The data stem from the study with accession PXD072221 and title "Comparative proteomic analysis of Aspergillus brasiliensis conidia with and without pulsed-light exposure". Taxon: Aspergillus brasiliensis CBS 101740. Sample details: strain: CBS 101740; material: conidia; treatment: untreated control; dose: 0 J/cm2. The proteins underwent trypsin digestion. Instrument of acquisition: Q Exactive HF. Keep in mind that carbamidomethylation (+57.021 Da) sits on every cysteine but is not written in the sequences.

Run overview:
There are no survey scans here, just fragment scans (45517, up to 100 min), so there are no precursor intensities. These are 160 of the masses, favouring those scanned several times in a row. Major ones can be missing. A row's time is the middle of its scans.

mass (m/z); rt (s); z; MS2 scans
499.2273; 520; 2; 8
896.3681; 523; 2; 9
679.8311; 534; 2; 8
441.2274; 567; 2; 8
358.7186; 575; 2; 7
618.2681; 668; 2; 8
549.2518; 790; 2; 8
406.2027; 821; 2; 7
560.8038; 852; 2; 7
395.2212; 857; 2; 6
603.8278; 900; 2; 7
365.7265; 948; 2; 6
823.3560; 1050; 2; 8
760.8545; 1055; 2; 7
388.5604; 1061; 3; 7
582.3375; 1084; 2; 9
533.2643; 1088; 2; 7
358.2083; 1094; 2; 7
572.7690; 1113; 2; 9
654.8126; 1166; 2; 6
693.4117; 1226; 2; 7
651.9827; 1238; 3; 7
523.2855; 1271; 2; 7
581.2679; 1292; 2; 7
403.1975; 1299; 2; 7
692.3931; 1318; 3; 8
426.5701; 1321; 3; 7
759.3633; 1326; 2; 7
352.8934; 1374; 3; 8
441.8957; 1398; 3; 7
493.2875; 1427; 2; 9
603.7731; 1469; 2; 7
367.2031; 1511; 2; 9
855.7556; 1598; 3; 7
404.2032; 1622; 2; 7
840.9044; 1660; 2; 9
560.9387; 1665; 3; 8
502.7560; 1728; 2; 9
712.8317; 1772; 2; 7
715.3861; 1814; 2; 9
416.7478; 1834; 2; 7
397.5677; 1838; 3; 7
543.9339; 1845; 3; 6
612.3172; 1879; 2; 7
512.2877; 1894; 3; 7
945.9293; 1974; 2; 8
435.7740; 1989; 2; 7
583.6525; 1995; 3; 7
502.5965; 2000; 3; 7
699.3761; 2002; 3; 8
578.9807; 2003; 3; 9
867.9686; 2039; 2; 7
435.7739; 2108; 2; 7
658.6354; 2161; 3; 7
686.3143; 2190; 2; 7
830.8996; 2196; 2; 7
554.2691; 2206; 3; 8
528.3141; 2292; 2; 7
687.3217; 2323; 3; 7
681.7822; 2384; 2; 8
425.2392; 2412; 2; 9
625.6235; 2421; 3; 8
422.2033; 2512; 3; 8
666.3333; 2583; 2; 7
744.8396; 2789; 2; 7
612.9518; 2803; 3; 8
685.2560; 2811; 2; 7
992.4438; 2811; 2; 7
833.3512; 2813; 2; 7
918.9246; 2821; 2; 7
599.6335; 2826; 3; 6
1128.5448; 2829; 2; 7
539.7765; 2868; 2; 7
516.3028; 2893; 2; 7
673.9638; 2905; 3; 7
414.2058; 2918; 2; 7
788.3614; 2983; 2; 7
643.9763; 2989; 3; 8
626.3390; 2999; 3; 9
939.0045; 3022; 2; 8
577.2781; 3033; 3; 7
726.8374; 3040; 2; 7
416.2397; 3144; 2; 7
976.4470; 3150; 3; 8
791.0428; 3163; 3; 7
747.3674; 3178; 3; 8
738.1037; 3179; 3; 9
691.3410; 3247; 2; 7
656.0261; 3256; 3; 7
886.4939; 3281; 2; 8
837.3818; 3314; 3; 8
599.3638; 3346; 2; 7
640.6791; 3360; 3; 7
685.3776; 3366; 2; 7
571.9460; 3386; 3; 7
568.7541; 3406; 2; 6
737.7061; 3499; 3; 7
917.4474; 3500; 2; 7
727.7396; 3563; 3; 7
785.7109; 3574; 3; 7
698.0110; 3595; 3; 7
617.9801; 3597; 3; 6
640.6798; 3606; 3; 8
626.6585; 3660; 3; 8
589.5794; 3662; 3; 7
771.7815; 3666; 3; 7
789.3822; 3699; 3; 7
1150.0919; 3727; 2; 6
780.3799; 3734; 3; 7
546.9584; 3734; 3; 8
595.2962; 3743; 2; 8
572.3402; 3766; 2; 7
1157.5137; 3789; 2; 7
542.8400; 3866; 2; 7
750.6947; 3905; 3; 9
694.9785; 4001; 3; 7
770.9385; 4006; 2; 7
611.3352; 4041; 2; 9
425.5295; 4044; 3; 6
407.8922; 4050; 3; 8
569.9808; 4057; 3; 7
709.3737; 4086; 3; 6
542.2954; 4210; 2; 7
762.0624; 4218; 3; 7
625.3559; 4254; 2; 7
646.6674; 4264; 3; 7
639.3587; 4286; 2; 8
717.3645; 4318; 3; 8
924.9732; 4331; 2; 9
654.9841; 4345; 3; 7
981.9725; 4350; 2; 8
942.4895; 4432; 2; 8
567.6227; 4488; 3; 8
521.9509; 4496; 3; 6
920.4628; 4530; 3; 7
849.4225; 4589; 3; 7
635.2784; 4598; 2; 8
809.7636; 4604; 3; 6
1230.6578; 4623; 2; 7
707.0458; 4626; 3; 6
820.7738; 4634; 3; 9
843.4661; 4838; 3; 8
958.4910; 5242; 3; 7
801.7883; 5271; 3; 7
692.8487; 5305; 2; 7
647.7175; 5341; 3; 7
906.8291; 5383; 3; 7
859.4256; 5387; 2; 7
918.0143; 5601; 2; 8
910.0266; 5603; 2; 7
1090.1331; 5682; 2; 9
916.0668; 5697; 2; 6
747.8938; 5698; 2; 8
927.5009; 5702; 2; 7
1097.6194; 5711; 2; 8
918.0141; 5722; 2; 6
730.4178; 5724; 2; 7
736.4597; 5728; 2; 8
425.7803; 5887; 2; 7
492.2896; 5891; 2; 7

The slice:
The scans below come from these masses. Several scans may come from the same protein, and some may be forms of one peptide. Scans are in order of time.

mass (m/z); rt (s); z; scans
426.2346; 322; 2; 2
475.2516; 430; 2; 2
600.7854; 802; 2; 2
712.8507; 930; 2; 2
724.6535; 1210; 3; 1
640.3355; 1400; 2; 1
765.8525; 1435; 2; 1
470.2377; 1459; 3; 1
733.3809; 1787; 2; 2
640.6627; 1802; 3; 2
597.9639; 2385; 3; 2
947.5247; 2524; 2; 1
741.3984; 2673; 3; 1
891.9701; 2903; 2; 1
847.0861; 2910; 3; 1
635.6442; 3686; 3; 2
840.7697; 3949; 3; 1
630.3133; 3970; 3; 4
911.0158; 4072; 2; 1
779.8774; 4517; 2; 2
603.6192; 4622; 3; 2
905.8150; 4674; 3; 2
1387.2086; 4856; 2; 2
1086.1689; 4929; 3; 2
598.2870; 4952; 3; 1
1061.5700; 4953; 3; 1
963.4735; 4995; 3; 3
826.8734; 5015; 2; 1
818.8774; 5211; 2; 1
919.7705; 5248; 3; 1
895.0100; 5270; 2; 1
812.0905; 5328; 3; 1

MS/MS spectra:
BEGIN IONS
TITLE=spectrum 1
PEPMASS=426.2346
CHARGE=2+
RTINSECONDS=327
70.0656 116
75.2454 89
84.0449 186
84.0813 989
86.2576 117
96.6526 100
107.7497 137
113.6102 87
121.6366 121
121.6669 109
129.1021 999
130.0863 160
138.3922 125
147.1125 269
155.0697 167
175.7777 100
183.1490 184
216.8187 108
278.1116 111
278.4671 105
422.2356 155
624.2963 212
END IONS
Leading candidate: KVSDFQK (high, 90%)
From: UTP--glucose-1-phosphate uridylyltransferase (ASPBRDRAFT_59659, A0A1L9U4G0)
Ion assignments:
ion	m/z
y1 +K	147.1125
y3 +FQ	422.2356
y5 +SD	624.2963
y1-H2O	129.1021
y1-NH3	130.0863
imm. Q-NH3	84.0449
imm. K-NH3	84.0813

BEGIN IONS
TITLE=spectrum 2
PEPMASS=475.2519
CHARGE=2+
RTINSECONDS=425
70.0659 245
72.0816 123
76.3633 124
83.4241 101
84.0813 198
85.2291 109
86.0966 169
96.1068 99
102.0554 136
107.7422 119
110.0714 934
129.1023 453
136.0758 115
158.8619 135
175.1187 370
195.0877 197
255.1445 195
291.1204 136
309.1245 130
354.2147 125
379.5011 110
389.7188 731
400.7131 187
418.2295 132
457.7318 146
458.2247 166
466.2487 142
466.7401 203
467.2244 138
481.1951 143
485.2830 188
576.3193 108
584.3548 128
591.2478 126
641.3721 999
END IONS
Leading candidate: NGHGVNVPR (very high, 99%)
From: UTP--glucose-1-phosphate uridylyltransferase (ASPBRDRAFT_59659, A0A1L9U4G0)
Ion assignments:
ion	m/z
y1 +R	175.1187
y4 +NVP	485.2830
y5 +V	584.3548
y6 +G	641.3721
y7(2+) +H	389.7188
y8(2+) +G	418.2295
y2-NH3	255.1445
y3-NH3	354.2147
b3-H2O	291.1204
precursor-H2O(2+)	466.2487
precursor-NH3(2+)	466.7401
int. GH	195.0877
imm. P	70.0659
imm. V	72.0816
imm. H	110.0714

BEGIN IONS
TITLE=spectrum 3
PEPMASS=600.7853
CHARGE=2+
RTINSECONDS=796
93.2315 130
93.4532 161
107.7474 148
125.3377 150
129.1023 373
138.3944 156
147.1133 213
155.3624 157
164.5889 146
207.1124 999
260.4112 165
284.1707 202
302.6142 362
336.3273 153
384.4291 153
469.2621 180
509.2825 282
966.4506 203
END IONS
Leading candidate: SFDEVNPQHK (high, 90%)
From: Xaa-Pro dipeptidyl-peptidase C-terminal domain-containing protein (ASPBRDRAFT_39116, A0A1L9UYB3)
Ion assignments:
ion	m/z
y1 +K	147.1133
y2 +H	284.1707
y4 +PQ	509.2825
y8	966.4506
y1-H2O	129.1023
a2	207.1124

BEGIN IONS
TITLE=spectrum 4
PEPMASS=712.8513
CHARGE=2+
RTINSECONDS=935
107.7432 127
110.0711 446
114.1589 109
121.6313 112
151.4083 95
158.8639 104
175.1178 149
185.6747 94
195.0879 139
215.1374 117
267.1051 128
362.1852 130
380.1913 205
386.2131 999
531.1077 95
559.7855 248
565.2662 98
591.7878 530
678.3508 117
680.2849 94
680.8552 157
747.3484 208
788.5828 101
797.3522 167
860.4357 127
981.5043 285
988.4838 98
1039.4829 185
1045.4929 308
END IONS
Leading candidate: LEHGQLVM(+15.99)DPNR (very high, 99%)
From: UTP--glucose-1-phosphate uridylyltransferase (ASPBRDRAFT_59659, A0A1L9U4G0)
Ion assignments:
ion	m/z
y1 +R	175.1178
y3 +PN	386.2131
y6 +VM(+15.99)D	747.3484
y7 +L	860.4357
y8 +Q	988.4838
y9 +G	1045.4929
y10(2+) +H	591.7878
b3 +LEH	380.1913
b5 +GQ	565.2662
b6 +L	678.3508
b9 +VM(+15.99)D	1039.4829
y9-CH4SO	981.5043
y10-CH4SO(2+)	559.7855
b3-H2O	362.1852
a2	215.1374
int. HG	195.0879
int. EH	267.1051
imm. H	110.0711

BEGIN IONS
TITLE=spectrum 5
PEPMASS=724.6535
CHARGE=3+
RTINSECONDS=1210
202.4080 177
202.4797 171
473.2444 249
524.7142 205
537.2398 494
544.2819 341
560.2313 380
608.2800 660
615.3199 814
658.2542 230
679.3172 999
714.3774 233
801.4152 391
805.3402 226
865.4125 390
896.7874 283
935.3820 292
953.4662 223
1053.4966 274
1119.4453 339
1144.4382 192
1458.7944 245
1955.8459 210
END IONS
Leading candidate: SQSHM(+15.99)AFENASTSVAASQM(+15.99)R (high, 90%)
From: UTP--glucose-1-phosphate uridylyltransferase (ASPBRDRAFT_59659, A0A1L9U4G0)
Ion assignments:
ion	m/z
y4	537.2398
y5 +A	608.2800
y6 +A	679.3172
y8 +SV	865.4125
y10 +ST	1053.4966
b6	658.2542
b7 +F	805.3402
b9(2+) +EN	524.7142
b10 +A	1119.4453
b10(2+)	560.2313
y4-CH4SO	473.2444
y5-CH4SO	544.2819
y6-CH4SO	615.3199
y8-CH4SO	801.4152

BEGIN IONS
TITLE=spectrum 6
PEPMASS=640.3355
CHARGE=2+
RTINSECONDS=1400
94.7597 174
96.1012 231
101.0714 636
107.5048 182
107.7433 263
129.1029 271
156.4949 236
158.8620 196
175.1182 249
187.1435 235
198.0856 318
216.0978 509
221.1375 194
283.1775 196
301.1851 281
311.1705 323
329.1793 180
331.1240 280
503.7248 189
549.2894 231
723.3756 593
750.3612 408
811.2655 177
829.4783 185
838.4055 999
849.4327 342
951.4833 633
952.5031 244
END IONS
Leading candidate: GGTIIDYEGKAR (high, 90%)
From: UTP--glucose-1-phosphate uridylyltransferase (ASPBRDRAFT_59659, A0A1L9U4G0)
Ion assignments:
ion	m/z
y1 +R	175.1182
y6	723.3756
y7 +D	838.4055
y8 +I	951.4833
b3 +GGT	216.0978
b4 +I	329.1793
b3-H2O	198.0856
b4-H2O	311.1705
a4	301.1851

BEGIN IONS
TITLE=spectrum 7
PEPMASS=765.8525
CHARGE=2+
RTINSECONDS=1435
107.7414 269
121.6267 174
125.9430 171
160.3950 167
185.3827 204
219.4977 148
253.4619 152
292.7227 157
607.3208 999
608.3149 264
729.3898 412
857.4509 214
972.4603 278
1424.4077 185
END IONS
Leading candidate: GASEDVDQPNTLER (low, 60%)
From: Ino eighty subunit 1 (ASPBRDRAFT_31020, A0A1L9UHX9), if the peptide is right
Ion assignments:
ion	m/z
y6	729.3898
y7 +Q	857.4509
y8 +D	972.4603

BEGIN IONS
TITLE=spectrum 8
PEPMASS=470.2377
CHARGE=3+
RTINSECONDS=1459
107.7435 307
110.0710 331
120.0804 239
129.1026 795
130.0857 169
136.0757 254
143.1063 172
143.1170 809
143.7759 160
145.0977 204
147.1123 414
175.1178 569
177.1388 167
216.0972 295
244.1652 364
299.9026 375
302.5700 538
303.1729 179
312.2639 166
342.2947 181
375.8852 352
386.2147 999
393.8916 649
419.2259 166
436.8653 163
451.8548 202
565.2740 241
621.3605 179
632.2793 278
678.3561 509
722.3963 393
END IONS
Relative to scan 4, the neutral mass is about 16.00 Da lighter. The peaks in common include that scan's b5, b6, y1 and y3.
Leading candidate: LEHGQLVMDPNR (high, 90%)
From: UTP--glucose-1-phosphate uridylyltransferase (ASPBRDRAFT_59659, A0A1L9U4G0)
Ion assignments:
ion	m/z
y1 +R	175.1178
y3 +PN	386.2147
y5 +MD	632.2793
b5	565.2740
b6 +L	678.3561
imm. H	110.0710

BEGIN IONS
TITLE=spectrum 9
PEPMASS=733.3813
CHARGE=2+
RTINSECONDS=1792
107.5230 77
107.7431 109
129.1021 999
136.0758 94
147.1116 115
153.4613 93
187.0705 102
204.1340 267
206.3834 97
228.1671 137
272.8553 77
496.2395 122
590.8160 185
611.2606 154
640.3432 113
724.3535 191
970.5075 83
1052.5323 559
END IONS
Leading candidate: ADVKGGTIIDYEGK (very high, 99%)
From: UTP--glucose-1-phosphate uridylyltransferase (ASPBRDRAFT_59659, A0A1L9U4G0)
Ion assignments:
ion	m/z
y1 +K	147.1116
y2 +G	204.1340
y4 +YE	496.2395
y5 +D	611.2606
y6 +I	724.3535
y10	1052.5323
y11(2+) +K	590.8160
y12(2+) +V	640.3432
b2 +AD	187.0705
b10	970.5075
y1-H2O	129.1021
imm. Y	136.0758

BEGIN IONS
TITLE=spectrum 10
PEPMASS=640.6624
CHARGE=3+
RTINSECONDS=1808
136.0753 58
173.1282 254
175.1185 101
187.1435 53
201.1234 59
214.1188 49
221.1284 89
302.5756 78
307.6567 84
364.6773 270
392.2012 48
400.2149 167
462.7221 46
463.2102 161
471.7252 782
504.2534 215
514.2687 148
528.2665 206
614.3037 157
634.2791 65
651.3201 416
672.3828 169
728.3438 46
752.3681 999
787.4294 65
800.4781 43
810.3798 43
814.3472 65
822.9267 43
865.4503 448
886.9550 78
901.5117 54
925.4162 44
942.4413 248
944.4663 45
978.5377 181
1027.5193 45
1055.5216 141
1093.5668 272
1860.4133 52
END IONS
Leading candidate: KYQGHNVDIITFNQSR (very high, 99%)
From: UTP--glucose-1-phosphate uridylyltransferase (ASPBRDRAFT_59659, A0A1L9U4G0)
Ion assignments:
ion	m/z
y1 +R	175.1185
y4 +NQS	504.2534
y5 +F	651.3201
y6 +T	752.3681
y7 +I	865.4503
y8 +I	978.5377
y9 +D	1093.5668
b5	614.3037
b5(2+)	307.6567
b6 +N	728.3438
b6(2+)	364.6773
b8 +VD	942.4413
b8(2+)	471.7252
b9 +I	1055.5216
b9(2+)	528.2665
b7-NH3	810.3798
b8-NH3	925.4162
b8-H2O(2+)	462.7221
b8-NH3(2+)	463.2102
int. NV	214.1188
imm. Y	136.0753

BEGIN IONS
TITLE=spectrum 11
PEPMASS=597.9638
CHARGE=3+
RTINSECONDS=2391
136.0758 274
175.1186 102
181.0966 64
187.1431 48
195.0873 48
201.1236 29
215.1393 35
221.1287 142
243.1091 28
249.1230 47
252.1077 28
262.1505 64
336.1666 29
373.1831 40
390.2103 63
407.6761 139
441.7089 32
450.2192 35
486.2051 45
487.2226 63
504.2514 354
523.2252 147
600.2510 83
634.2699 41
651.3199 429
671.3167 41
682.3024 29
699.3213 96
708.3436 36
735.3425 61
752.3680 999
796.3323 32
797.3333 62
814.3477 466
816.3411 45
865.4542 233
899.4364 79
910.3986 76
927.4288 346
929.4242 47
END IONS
Against scan 10, this peptide measures about 128.10 Da lighter. Shared peaks include that scan's y1, y4, y5, y6 and y7. Shifted by that mass, divided by the ion's charge: scan 10's b5 to 486.2051 (b4 here), b6 to 600.2510 (b5 here), b8 to 814.3477 (b7 here), b8(2+) to 407.6761 (b7(2+) here), b9 to 927.4288 (b8 here).
Leading candidate: YQGHNVDIITFNQSR (very high, 99%)
From: UTP--glucose-1-phosphate uridylyltransferase (ASPBRDRAFT_59659, A0A1L9U4G0)
Ion assignments:
ion	m/z
y1 +R	175.1186
y2 +S	262.1505
y3 +Q	390.2103
y4 +N	504.2514
y5 +F	651.3199
y6 +T	752.3680
y7 +I	865.4542
b4	486.2051
b5 +N	600.2510
b6 +V	699.3213
b7 +D	814.3477
b7(2+)	407.6761
b8 +I	927.4288
y3-NH3	373.1831
y4-NH3	487.2226
y6-NH3	735.3425
b7-H2O	796.3323
b8-NH3	910.3986
a8	899.4364
int. IT-CO	187.1431
int. GH	195.0873
int. IT	215.1393
int. TF-CO	221.1287
int. NQ	243.1091
int. TF	249.1230
int. HN	252.1077
imm. Y	136.0758

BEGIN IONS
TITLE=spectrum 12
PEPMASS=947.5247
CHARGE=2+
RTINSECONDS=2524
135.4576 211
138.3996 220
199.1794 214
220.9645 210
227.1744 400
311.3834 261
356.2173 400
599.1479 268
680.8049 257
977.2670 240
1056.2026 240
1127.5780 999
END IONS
Leading candidate: LLEIAQVPKEHVNEFK (low, 60%)
From: UTP--glucose-1-phosphate uridylyltransferase (ASPBRDRAFT_59659, A0A1L9U4G0), if the peptide is right
Ion assignments:
ion	m/z
y9	1127.5780
b2 +LL	227.1744
b3 +E	356.2173
a2	199.1794

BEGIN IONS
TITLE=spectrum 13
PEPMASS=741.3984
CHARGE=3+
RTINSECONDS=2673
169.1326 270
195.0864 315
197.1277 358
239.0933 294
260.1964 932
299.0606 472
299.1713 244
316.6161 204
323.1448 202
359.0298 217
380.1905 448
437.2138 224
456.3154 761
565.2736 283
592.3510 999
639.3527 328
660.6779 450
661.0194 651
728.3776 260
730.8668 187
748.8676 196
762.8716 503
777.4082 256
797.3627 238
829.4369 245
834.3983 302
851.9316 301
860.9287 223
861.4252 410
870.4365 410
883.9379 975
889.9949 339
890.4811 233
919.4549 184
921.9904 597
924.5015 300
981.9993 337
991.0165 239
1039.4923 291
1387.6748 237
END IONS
Compared with scan 4, this peptide measures about 797.49 Da heavier. Shared peaks include that scan's b3, b5 and b9.
Leading candidate: LEHGQLVM(+15.99)DPNRFGGVPVIK (high, 90%)
From: UTP--glucose-1-phosphate uridylyltransferase (ASPBRDRAFT_59659, A0A1L9U4G0)
Ion assignments:
ion	m/z
y2 +IK	260.1964
y4 +PV	456.3154
y11(2+)	592.3510
y17(2+)	921.9904
b3 +LEH	380.1905
b4 +G	437.2138
b5 +Q	565.2736
b9	1039.4923
b15(2+)	834.3983
b16(2+) +V	883.9379
b18(2+) +PV	981.9993
y17-CH4SO(2+)	889.9949
b14-NH3(2+)	797.3627
int. VP-CO	169.1326
int. HG	195.0864
int. VP	197.1277
int. GQL	299.1713
int. HGQ	323.1448

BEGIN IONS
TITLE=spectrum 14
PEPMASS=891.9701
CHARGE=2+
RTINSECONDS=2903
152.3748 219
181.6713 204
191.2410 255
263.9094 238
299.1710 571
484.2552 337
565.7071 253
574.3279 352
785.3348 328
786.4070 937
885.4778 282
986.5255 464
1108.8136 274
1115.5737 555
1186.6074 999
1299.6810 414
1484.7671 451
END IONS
Leading candidate: NALNALAETVPDAAERK (very high, 99%)
From: UTP--glucose-1-phosphate uridylyltransferase (ASPBRDRAFT_59659, A0A1L9U4G0)
Ion assignments:
ion	m/z
y5	574.3279
y7 +PD	786.4070
y8 +V	885.4778
y9 +T	986.5255
y10 +E	1115.5737
y11 +A	1186.6074
y12 +L	1299.6810
y14 +NA	1484.7671
b3 +NAL	299.1710
b5 +NA	484.2552

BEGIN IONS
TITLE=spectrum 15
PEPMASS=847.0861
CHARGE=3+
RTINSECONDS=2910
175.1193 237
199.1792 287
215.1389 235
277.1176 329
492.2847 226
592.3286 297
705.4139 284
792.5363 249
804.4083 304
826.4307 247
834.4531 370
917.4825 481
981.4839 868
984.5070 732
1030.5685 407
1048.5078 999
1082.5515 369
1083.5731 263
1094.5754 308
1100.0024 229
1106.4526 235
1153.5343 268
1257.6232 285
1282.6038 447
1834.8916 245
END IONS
Leading candidate: ILQHM(+15.99)VDTQAEYIM(+15.99)ELTDKTK (high, 90%)
From: UTP--glucose-1-phosphate uridylyltransferase (ASPBRDRAFT_59659, A0A1L9U4G0)
Ion assignments:
ion	m/z
y5	592.3286
y6 +L	705.4139
y7 +E	834.4531
y8 +M(+15.99)	981.4839
y9 +I	1094.5754
y10 +Y	1257.6232
b4	492.2847
b9	1082.5515
b11 +AE	1282.6038
y9-CH4SO	1030.5685
a2	199.1792
int. LT	215.1389

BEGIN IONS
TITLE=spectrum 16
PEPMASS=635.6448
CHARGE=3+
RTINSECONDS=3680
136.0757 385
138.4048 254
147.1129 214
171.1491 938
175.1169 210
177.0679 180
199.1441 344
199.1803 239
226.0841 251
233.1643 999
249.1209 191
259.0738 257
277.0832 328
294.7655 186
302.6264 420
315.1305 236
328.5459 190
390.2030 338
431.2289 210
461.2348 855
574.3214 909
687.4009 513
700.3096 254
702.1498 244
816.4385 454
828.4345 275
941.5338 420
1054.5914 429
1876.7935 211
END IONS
Leading candidate: VVEENELEM(+15.99)EIIANEK (very high, 99%)
From: UTP--glucose-1-phosphate uridylyltransferase (ASPBRDRAFT_59659, A0A1L9U4G0)
Ion assignments:
ion	m/z
y1 +K	147.1129
y3 +NE	390.2030
y4 +A	461.2348
y5 +I	574.3214
y6 +I	687.4009
y7 +E	816.4385
b2 +VV	199.1441
b6	700.3096
a2	171.1491
int. EM(+15.99)-H2O	259.0738
int. EM(+15.99)	277.0832
int. ANE	315.1305

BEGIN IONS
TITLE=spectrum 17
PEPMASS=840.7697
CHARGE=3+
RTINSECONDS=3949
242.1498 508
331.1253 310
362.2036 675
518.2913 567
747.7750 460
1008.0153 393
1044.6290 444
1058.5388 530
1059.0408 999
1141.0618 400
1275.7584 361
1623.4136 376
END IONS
Leading candidate: GALYTFVRPEPAEESELLGVSQK (low, 60%)
From: Selenoprotein O (ASPBRDRAFT_29919, A0A1L9UN87), if the peptide is right
Ion assignments:
ion	m/z
y3 +SQK	362.2036
y5 +GV	518.2913
y18(2+)	1008.0153
y19(2+) +T	1058.5388
b3 +GAL	242.1498
y19(2+)+i	1059.0408

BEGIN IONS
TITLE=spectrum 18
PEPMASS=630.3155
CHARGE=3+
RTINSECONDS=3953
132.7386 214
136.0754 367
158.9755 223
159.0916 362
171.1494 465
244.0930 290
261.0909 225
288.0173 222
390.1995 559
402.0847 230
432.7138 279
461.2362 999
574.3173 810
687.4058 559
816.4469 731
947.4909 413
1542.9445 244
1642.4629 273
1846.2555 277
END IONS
Against scan 16, this peptide measures about 15.99 Da lighter. Shared peaks include that scan's y3, y4, y5, y6 and y7.
Leading candidate: VVEENELEMEIIANEK (high, 90%)
From: UTP--glucose-1-phosphate uridylyltransferase (ASPBRDRAFT_59659, A0A1L9U4G0)
Ion assignments:
ion	m/z
y3 +NEK	390.1995
y4 +A	461.2362
y5 +I	574.3173
y6 +I	687.4058
y7 +E	816.4469
y8 +M	947.4909
a2	171.1494
int. EN	244.0930
int. EM	261.0909

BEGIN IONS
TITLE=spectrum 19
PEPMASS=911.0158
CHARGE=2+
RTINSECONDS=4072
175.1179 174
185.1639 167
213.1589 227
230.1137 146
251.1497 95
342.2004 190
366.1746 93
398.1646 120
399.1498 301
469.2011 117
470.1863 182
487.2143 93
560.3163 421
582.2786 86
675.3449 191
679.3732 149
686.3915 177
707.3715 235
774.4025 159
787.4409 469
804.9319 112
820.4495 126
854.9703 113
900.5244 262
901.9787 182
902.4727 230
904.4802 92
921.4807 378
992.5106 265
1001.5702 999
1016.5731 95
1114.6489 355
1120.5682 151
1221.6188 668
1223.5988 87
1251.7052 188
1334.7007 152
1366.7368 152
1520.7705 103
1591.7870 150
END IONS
Leading candidate: IVELDHLTITGAVNLGR (very high, 99%)
From: UTP--glucose-1-phosphate uridylyltransferase (ASPBRDRAFT_59659, A0A1L9U4G0)
Ion assignments:
ion	m/z
y1 +R	175.1179
y7	686.3915
y8 +T	787.4409
y9 +I	900.5244
y10 +T	1001.5702
y11 +L	1114.6489
y12 +H	1251.7052
y13 +D	1366.7368
y15(2+) +EL	804.9319
b2 +IV	213.1589
b3 +E	342.2004
b6 +LDH	707.3715
b7 +L	820.4495
b9-H2O	1016.5731
a2	185.1639
a6	679.3732
int. HL	251.1497
int. LDH	366.1746
Probable second peptide in the scan: QTADAITQAFVDGQSLR, 2+, precursor 910.96. Ions: b2 230.1137, b5 487.2143, y5 560.3163, y7 774.4025, y8 921.4807, y9 992.5106, y10 1120.5682, y11 1221.6188, y12 1334.7007, y14 1520.7705

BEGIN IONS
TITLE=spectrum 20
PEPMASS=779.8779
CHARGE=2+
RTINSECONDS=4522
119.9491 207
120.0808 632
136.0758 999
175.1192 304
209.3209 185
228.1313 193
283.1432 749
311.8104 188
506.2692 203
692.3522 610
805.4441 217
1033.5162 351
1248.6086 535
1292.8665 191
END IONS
Leading candidate: YFNTNNIWMSLR (very high, 99%)
From: UTP--glucose-1-phosphate uridylyltransferase (ASPBRDRAFT_59659, A0A1L9U4G0)
Ion assignments:
ion	m/z
y1 +R	175.1192
y4 +MSL	506.2692
y5 +W	692.3522
y6 +I	805.4441
y8 +NN	1033.5162
y10 +NT	1248.6086
a2	283.1432
int. NI	228.1313
imm. F	120.0808
imm. Y	136.0758

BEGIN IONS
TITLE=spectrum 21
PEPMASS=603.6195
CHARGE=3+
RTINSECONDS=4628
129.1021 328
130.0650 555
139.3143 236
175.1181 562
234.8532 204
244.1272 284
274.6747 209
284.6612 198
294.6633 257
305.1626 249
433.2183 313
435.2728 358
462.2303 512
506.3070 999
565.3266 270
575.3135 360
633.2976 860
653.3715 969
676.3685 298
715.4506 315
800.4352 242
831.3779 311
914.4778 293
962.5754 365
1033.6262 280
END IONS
Leading candidate: RFEAEM(+15.99)DNFFALFR (very high, 99%)
From: UTP--glucose-1-phosphate uridylyltransferase (ASPBRDRAFT_59659, A0A1L9U4G0)
Ion assignments:
ion	m/z
y1 +R	175.1181
y3 +LF	435.2728
y4 +A	506.3070
y5 +F	653.3715
y6 +F	800.4352
y7 +N	914.4778
b3 +RFE	433.2183
b5 +AE	633.2976
y2-NH3	305.1626

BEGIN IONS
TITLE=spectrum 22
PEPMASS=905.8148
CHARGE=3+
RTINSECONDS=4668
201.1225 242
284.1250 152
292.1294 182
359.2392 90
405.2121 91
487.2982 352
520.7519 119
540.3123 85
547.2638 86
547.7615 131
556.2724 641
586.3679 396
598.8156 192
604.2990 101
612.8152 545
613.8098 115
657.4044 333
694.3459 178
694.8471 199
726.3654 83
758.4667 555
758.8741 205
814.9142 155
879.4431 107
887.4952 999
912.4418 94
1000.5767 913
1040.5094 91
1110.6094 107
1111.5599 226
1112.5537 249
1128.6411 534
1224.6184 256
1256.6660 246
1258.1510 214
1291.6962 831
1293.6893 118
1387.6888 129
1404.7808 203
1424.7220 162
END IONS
Leading candidate: SIPADKKGEADQAIYQLETAVGAAIR (high, 90%)
From: UTP--glucose-1-phosphate uridylyltransferase (ASPBRDRAFT_59659, A0A1L9U4G0)
Ion assignments:
ion	m/z
y3 +AIR	359.2392
y5 +GA	487.2982
y6 +V	586.3679
y7 +A	657.4044
y9 +ET	887.4952
y10 +L	1000.5767
y11 +Q	1128.6411
y12 +Y	1291.6962
y13 +I	1404.7808
y24(2+)	1258.1510
b2 +SI	201.1225
b11	1112.5537
b14 +QAI	1424.7220
y11-H2O	1110.6094
int. PAD	284.1250
int. YQ	292.1294
int. IYQ	405.2121
int. PADKK	540.3123

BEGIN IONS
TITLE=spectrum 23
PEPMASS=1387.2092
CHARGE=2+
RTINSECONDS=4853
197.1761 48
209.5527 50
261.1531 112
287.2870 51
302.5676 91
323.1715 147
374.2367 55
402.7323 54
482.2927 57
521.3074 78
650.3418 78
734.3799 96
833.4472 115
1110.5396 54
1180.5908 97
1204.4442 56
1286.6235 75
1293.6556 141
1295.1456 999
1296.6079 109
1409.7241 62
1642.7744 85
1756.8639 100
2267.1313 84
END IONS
Leading candidate: IAPPQPSQVVNYADLGSEASVEFLNK (high, 90%)
From: UTP--glucose-1-phosphate uridylyltransferase (ASPBRDRAFT_59659, A0A1L9U4G0)
Ion assignments:
ion	m/z
y2 +NK	261.1531
y3 +L	374.2367
y4 +F	521.3074
y5 +E	650.3418
y11	1180.5908
y12 +L	1293.6556
y15 +YAD	1642.7744
y16 +N	1756.8639
y21	2267.1313
y24(2+) +PPQ	1295.1456
y24-NH3(2+)	1286.6235
int. PPQ	323.1715

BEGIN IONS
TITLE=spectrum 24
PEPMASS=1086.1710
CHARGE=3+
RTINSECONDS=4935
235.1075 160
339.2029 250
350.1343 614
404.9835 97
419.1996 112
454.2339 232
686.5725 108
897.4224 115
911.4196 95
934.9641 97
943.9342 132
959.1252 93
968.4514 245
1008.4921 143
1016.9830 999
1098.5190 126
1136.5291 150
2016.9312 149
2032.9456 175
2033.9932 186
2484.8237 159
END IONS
Leading candidate: SFDAPLQDWYPPGHGDVFESLYNSGTLDK at M+1 (low, 60%)
From: UTP--glucose-1-phosphate uridylyltransferase (ASPBRDRAFT_59659, A0A1L9U4G0), if the peptide is right
Ion assignments:
ion	m/z
y8	897.4224
y18(2+)	968.4514
y19 +P	2032.9456
y19(2+)	1016.9830
y20(2+) +Y	1098.5190
b2 +SF	235.1075
b3 +D	350.1343
y17-NH3(2+)	911.4196
int. PLQ	339.2029

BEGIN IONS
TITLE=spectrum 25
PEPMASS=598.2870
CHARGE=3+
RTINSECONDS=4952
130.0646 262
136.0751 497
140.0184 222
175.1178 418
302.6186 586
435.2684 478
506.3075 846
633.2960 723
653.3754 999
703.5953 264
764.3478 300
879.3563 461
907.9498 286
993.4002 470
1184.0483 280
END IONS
Compared with scan 21, the neutral mass is about 16.00 Da lighter. Recurring here: that scan's b5, y1, y3, y4 and y5.
Leading candidate: RFEAEMDNFFALFR (very high, 99%)
From: UTP--glucose-1-phosphate uridylyltransferase (ASPBRDRAFT_59659, A0A1L9U4G0)
Ion assignments:
ion	m/z
y1 +R	175.1178
y3 +LF	435.2684
y4 +A	506.3075
y5 +F	653.3754
b5	633.2960
b6 +M	764.3478
b7 +D	879.3563
b8 +N	993.4002

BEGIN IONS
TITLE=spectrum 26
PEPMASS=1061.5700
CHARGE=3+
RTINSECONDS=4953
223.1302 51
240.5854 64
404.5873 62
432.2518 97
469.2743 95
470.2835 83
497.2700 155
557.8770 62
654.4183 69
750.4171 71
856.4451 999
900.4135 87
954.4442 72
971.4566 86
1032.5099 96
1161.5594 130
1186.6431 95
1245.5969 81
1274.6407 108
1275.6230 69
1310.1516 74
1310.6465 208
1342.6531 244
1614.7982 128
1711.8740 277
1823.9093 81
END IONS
Leading candidate: GTVIIVATEGSTIDIPPGSVLENCVVQGSLR at M+1 (low, 60%)
From: UTP--glucose-1-phosphate uridylyltransferase (ASPBRDRAFT_59659, A0A1L9U4G0), if the peptide is right
Ion assignments:
ion	m/z
y4	432.2518
y9	1032.5099
y10 +E	1161.5594
y11 +L	1274.6407
y15	1614.7982
y16 +P	1711.8740
y16(2+)	856.4451
b7	654.4183

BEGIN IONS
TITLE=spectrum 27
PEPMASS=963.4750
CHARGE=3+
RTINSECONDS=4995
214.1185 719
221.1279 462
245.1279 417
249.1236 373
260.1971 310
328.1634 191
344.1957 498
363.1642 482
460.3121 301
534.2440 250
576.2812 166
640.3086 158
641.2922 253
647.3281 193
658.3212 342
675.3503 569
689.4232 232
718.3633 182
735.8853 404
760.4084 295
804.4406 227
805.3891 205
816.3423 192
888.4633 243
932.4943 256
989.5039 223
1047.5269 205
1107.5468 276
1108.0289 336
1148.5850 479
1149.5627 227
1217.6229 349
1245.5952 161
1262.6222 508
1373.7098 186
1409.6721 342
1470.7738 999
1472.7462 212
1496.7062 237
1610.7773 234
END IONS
Leading candidate: TFNVNVPFVLM(+15.99)NSFNTDQDTQSIIK (very high, 99%)
From: UTP--glucose-1-phosphate uridylyltransferase (ASPBRDRAFT_59659, A0A1L9U4G0)
Ion assignments:
ion	m/z
y2 +IK	260.1971
y4 +SI	460.3121
y6 +TQ	689.4232
y7 +D	804.4406
y8 +Q	932.4943
y9 +D	1047.5269
y10 +T	1148.5850
y11 +N	1262.6222
y12 +F	1409.6721
y13 +S	1496.7062
y14 +N	1610.7773
y19(2+)	1107.5468
b2 +TF	249.1236
b3 +N	363.1642
b5 +VN	576.2812
b6 +V	675.3503
y11-NH3	1245.5952
b6-NH3	658.3212
a2	221.1279
int. NV	214.1185
int. PF	245.1279
int. NVN	328.1634
int. VPF	344.1957
int. PFVLM(+15.99)N	718.3633

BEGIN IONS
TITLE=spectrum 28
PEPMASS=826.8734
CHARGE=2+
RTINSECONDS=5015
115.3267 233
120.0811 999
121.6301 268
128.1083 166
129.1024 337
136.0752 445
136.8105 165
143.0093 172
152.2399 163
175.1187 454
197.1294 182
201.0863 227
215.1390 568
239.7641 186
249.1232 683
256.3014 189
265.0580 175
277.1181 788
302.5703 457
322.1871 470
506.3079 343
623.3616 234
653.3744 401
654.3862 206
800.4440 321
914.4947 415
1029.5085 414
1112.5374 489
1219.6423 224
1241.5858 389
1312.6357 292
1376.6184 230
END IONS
Compared with scan 21, the neutral mass is about 156.10 Da lighter. Shared peaks include scan 21's y1, y4, y5, y6 and y7. Moved by the same mass: scan 21's b3 to 277.1181 (b2 here).
Leading candidate: FEAEM(+15.99)DNFFALFR (very high, 99%)
From: UTP--glucose-1-phosphate uridylyltransferase (ASPBRDRAFT_59659, A0A1L9U4G0)
Ion assignments:
ion	m/z
y1 +R	175.1187
y2 +F	322.1871
y4 +AL	506.3079
y5 +F	653.3744
y6 +F	800.4440
y7 +N	914.4947
y8 +D	1029.5085
y11 +AEM(+15.99)	1376.6184
b2 +FE	277.1181
y10-CH4SO	1241.5858
y11-CH4SO	1312.6357
a2	249.1232
int. EA	201.0863
imm. F	120.0811

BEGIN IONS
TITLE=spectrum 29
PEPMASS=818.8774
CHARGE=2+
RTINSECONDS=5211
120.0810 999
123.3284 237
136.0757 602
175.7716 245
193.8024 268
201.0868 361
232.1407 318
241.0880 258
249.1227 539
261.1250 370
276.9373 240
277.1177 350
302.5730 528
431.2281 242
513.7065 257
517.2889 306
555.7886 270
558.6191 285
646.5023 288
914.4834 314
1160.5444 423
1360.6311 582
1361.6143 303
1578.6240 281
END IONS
Compared with scan 28, this peptide measures about 15.99 Da lighter. The peaks in common include scan 28's b2 and y7. Shifted by that mass: that scan's y11 to 1360.6311.
Leading candidate: FEAEMDNFFALFR (high, 90%)
From: UTP--glucose-1-phosphate uridylyltransferase (ASPBRDRAFT_59659, A0A1L9U4G0)
Ion assignments:
ion	m/z
y7	914.4834
y9 +MD	1160.5444
y11 +AE	1360.6311
b2 +FE	277.1177
a2	249.1227
imm. F	120.0810

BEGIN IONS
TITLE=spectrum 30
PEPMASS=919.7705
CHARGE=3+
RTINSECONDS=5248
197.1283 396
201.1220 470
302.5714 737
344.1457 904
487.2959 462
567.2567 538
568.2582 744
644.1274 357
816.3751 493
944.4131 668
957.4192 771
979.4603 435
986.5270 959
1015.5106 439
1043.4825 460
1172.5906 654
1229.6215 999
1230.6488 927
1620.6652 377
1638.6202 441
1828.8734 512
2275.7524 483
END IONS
Leading candidate: not identified

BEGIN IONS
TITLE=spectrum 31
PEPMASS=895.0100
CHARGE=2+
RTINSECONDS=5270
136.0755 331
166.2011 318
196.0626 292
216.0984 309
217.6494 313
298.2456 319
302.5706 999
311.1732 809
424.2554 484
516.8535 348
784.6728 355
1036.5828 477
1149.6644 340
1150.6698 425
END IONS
Leading candidate: TNPVNLIFVLAQYAPK at M+1 (low, 60%)
From: Ino eighty subunit 1 (ASPBRDRAFT_31020, A0A1L9UHX9), if the peptide is right
Ion assignments:
ion	m/z
y9	1036.5828
y10 +I	1149.6644
b2 +TN	216.0984
int. NPV	311.1732
int. PVNL	424.2554
imm. Y	136.0755
y10+i	1150.6698

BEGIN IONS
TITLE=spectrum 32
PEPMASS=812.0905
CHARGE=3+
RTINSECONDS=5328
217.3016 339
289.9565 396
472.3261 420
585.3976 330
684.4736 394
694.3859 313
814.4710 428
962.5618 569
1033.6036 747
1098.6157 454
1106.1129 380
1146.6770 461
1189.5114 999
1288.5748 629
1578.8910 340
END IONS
Leading candidate: KLEDISDADSDVLADYVLALIR (high, 90%)
From: C3H1-type domain-containing protein (ASPBRDRAFT_117221, A0A1L9UX06)
Ion assignments:
ion	m/z
y4	472.3261
y5 +L	585.3976
y6 +V	684.4736
y8 +DY	962.5618
y9 +A	1033.6036
y10 +L	1146.6770
b11	1189.5114
b12 +V	1288.5748

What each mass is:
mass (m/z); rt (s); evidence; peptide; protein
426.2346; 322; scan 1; KVSDFQK; UTP--glucose-1-phosphate uridylyltransferase (A0A1L9U4G0)
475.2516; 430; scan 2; NGHGVNVPR; UTP--glucose-1-phosphate uridylyltransferase (A0A1L9U4G0)
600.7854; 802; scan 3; SFDEVNPQHK; Xaa-Pro dipeptidyl-peptidase C-terminal domain-containing protein (A0A1L9UYB3)
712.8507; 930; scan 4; LEHGQLVM(+15.99)DPNR; UTP--glucose-1-phosphate uridylyltransferase (A0A1L9U4G0)
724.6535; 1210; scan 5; SQSHM(+15.99)AFENASTSVAASQM(+15.99)R; UTP--glucose-1-phosphate uridylyltransferase (A0A1L9U4G0)
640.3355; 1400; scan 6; GGTIIDYEGKAR; UTP--glucose-1-phosphate uridylyltransferase (A0A1L9U4G0)
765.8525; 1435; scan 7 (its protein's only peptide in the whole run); GASEDVDQPNTLER (uncertain); Ino eighty subunit 1 (A0A1L9UHX9), if the peptide is right (rests on one peptide)
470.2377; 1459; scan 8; LEHGQLVMDPNR; UTP--glucose-1-phosphate uridylyltransferase (A0A1L9U4G0)
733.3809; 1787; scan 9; ADVKGGTIIDYEGK; UTP--glucose-1-phosphate uridylyltransferase (A0A1L9U4G0)
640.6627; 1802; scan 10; KYQGHNVDIITFNQSR; UTP--glucose-1-phosphate uridylyltransferase (A0A1L9U4G0)
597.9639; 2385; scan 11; YQGHNVDIITFNQSR; UTP--glucose-1-phosphate uridylyltransferase (A0A1L9U4G0)
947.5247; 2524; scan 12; LLEIAQVPKEHVNEFK (uncertain); UTP--glucose-1-phosphate uridylyltransferase (A0A1L9U4G0), if the peptide is right
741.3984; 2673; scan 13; LEHGQLVM(+15.99)DPNRFGGVPVIK; UTP--glucose-1-phosphate uridylyltransferase (A0A1L9U4G0)
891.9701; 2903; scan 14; NALNALAETVPDAAERK; UTP--glucose-1-phosphate uridylyltransferase (A0A1L9U4G0)
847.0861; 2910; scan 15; ILQHM(+15.99)VDTQAEYIM(+15.99)ELTDKTK; UTP--glucose-1-phosphate uridylyltransferase (A0A1L9U4G0)
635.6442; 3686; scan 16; VVEENELEM(+15.99)EIIANEK; UTP--glucose-1-phosphate uridylyltransferase (A0A1L9U4G0)
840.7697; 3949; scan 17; GALYTFVRPEPAEESELLGVSQK (uncertain); Selenoprotein O (A0A1L9UN87), if the peptide is right
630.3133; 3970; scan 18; VVEENELEMEIIANEK; UTP--glucose-1-phosphate uridylyltransferase (A0A1L9U4G0)
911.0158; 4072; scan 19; IVELDHLTITGAVNLGR; UTP--glucose-1-phosphate uridylyltransferase (A0A1L9U4G0)
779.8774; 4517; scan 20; YFNTNNIWMSLR; UTP--glucose-1-phosphate uridylyltransferase (A0A1L9U4G0)
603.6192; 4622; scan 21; RFEAEM(+15.99)DNFFALFR; UTP--glucose-1-phosphate uridylyltransferase (A0A1L9U4G0)
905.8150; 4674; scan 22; SIPADKKGEADQAIYQLETAVGAAIR; UTP--glucose-1-phosphate uridylyltransferase (A0A1L9U4G0)
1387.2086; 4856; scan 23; IAPPQPSQVVNYADLGSEASVEFLNK; UTP--glucose-1-phosphate uridylyltransferase (A0A1L9U4G0)
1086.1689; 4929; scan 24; SFDAPLQDWYPPGHGDVFESLYNSGTLDK at M+1 (uncertain); UTP--glucose-1-phosphate uridylyltransferase (A0A1L9U4G0), if the peptide is right
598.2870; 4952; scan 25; RFEAEMDNFFALFR; UTP--glucose-1-phosphate uridylyltransferase (A0A1L9U4G0)
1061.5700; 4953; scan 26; GTVIIVATEGSTIDIPPGSVLENCVVQGSLR at M+1 (uncertain); UTP--glucose-1-phosphate uridylyltransferase (A0A1L9U4G0), if the peptide is right
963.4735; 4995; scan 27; TFNVNVPFVLM(+15.99)NSFNTDQDTQSIIK; UTP--glucose-1-phosphate uridylyltransferase (A0A1L9U4G0)
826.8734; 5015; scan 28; FEAEM(+15.99)DNFFALFR; UTP--glucose-1-phosphate uridylyltransferase (A0A1L9U4G0)
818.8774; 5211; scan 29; FEAEMDNFFALFR; UTP--glucose-1-phosphate uridylyltransferase (A0A1L9U4G0)
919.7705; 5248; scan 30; not assigned; -
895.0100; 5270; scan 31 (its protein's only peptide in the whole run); TNPVNLIFVLAQYAPK at M+1 (uncertain); Ino eighty subunit 1 (A0A1L9UHX9), if the peptide is right (rests on one peptide)
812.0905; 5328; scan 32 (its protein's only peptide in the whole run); KLEDISDADSDVLADYVLALIR; C3H1-type domain-containing protein (A0A1L9UX06) (rests on one peptide)

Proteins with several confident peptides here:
- Scans 1, 2, 4, 5, 6, 8, 9, 10, 11, 13, 14, 15, 16, 18, 19, 20, 21, 22, 23, 25, 27, 28 and 29: 19 peptides of UTP--glucose-1-phosphate uridylyltransferase (ASPBRDRAFT_59659, A0A1L9U4G0). These scans cover residues 30-80, 97-122, 167-207, 275-311, 334-345, 350-391, 395-403, 425-444, 451-457 and 465-481 of its 521 residues. Scans 12, 24 and 26 may belong here too.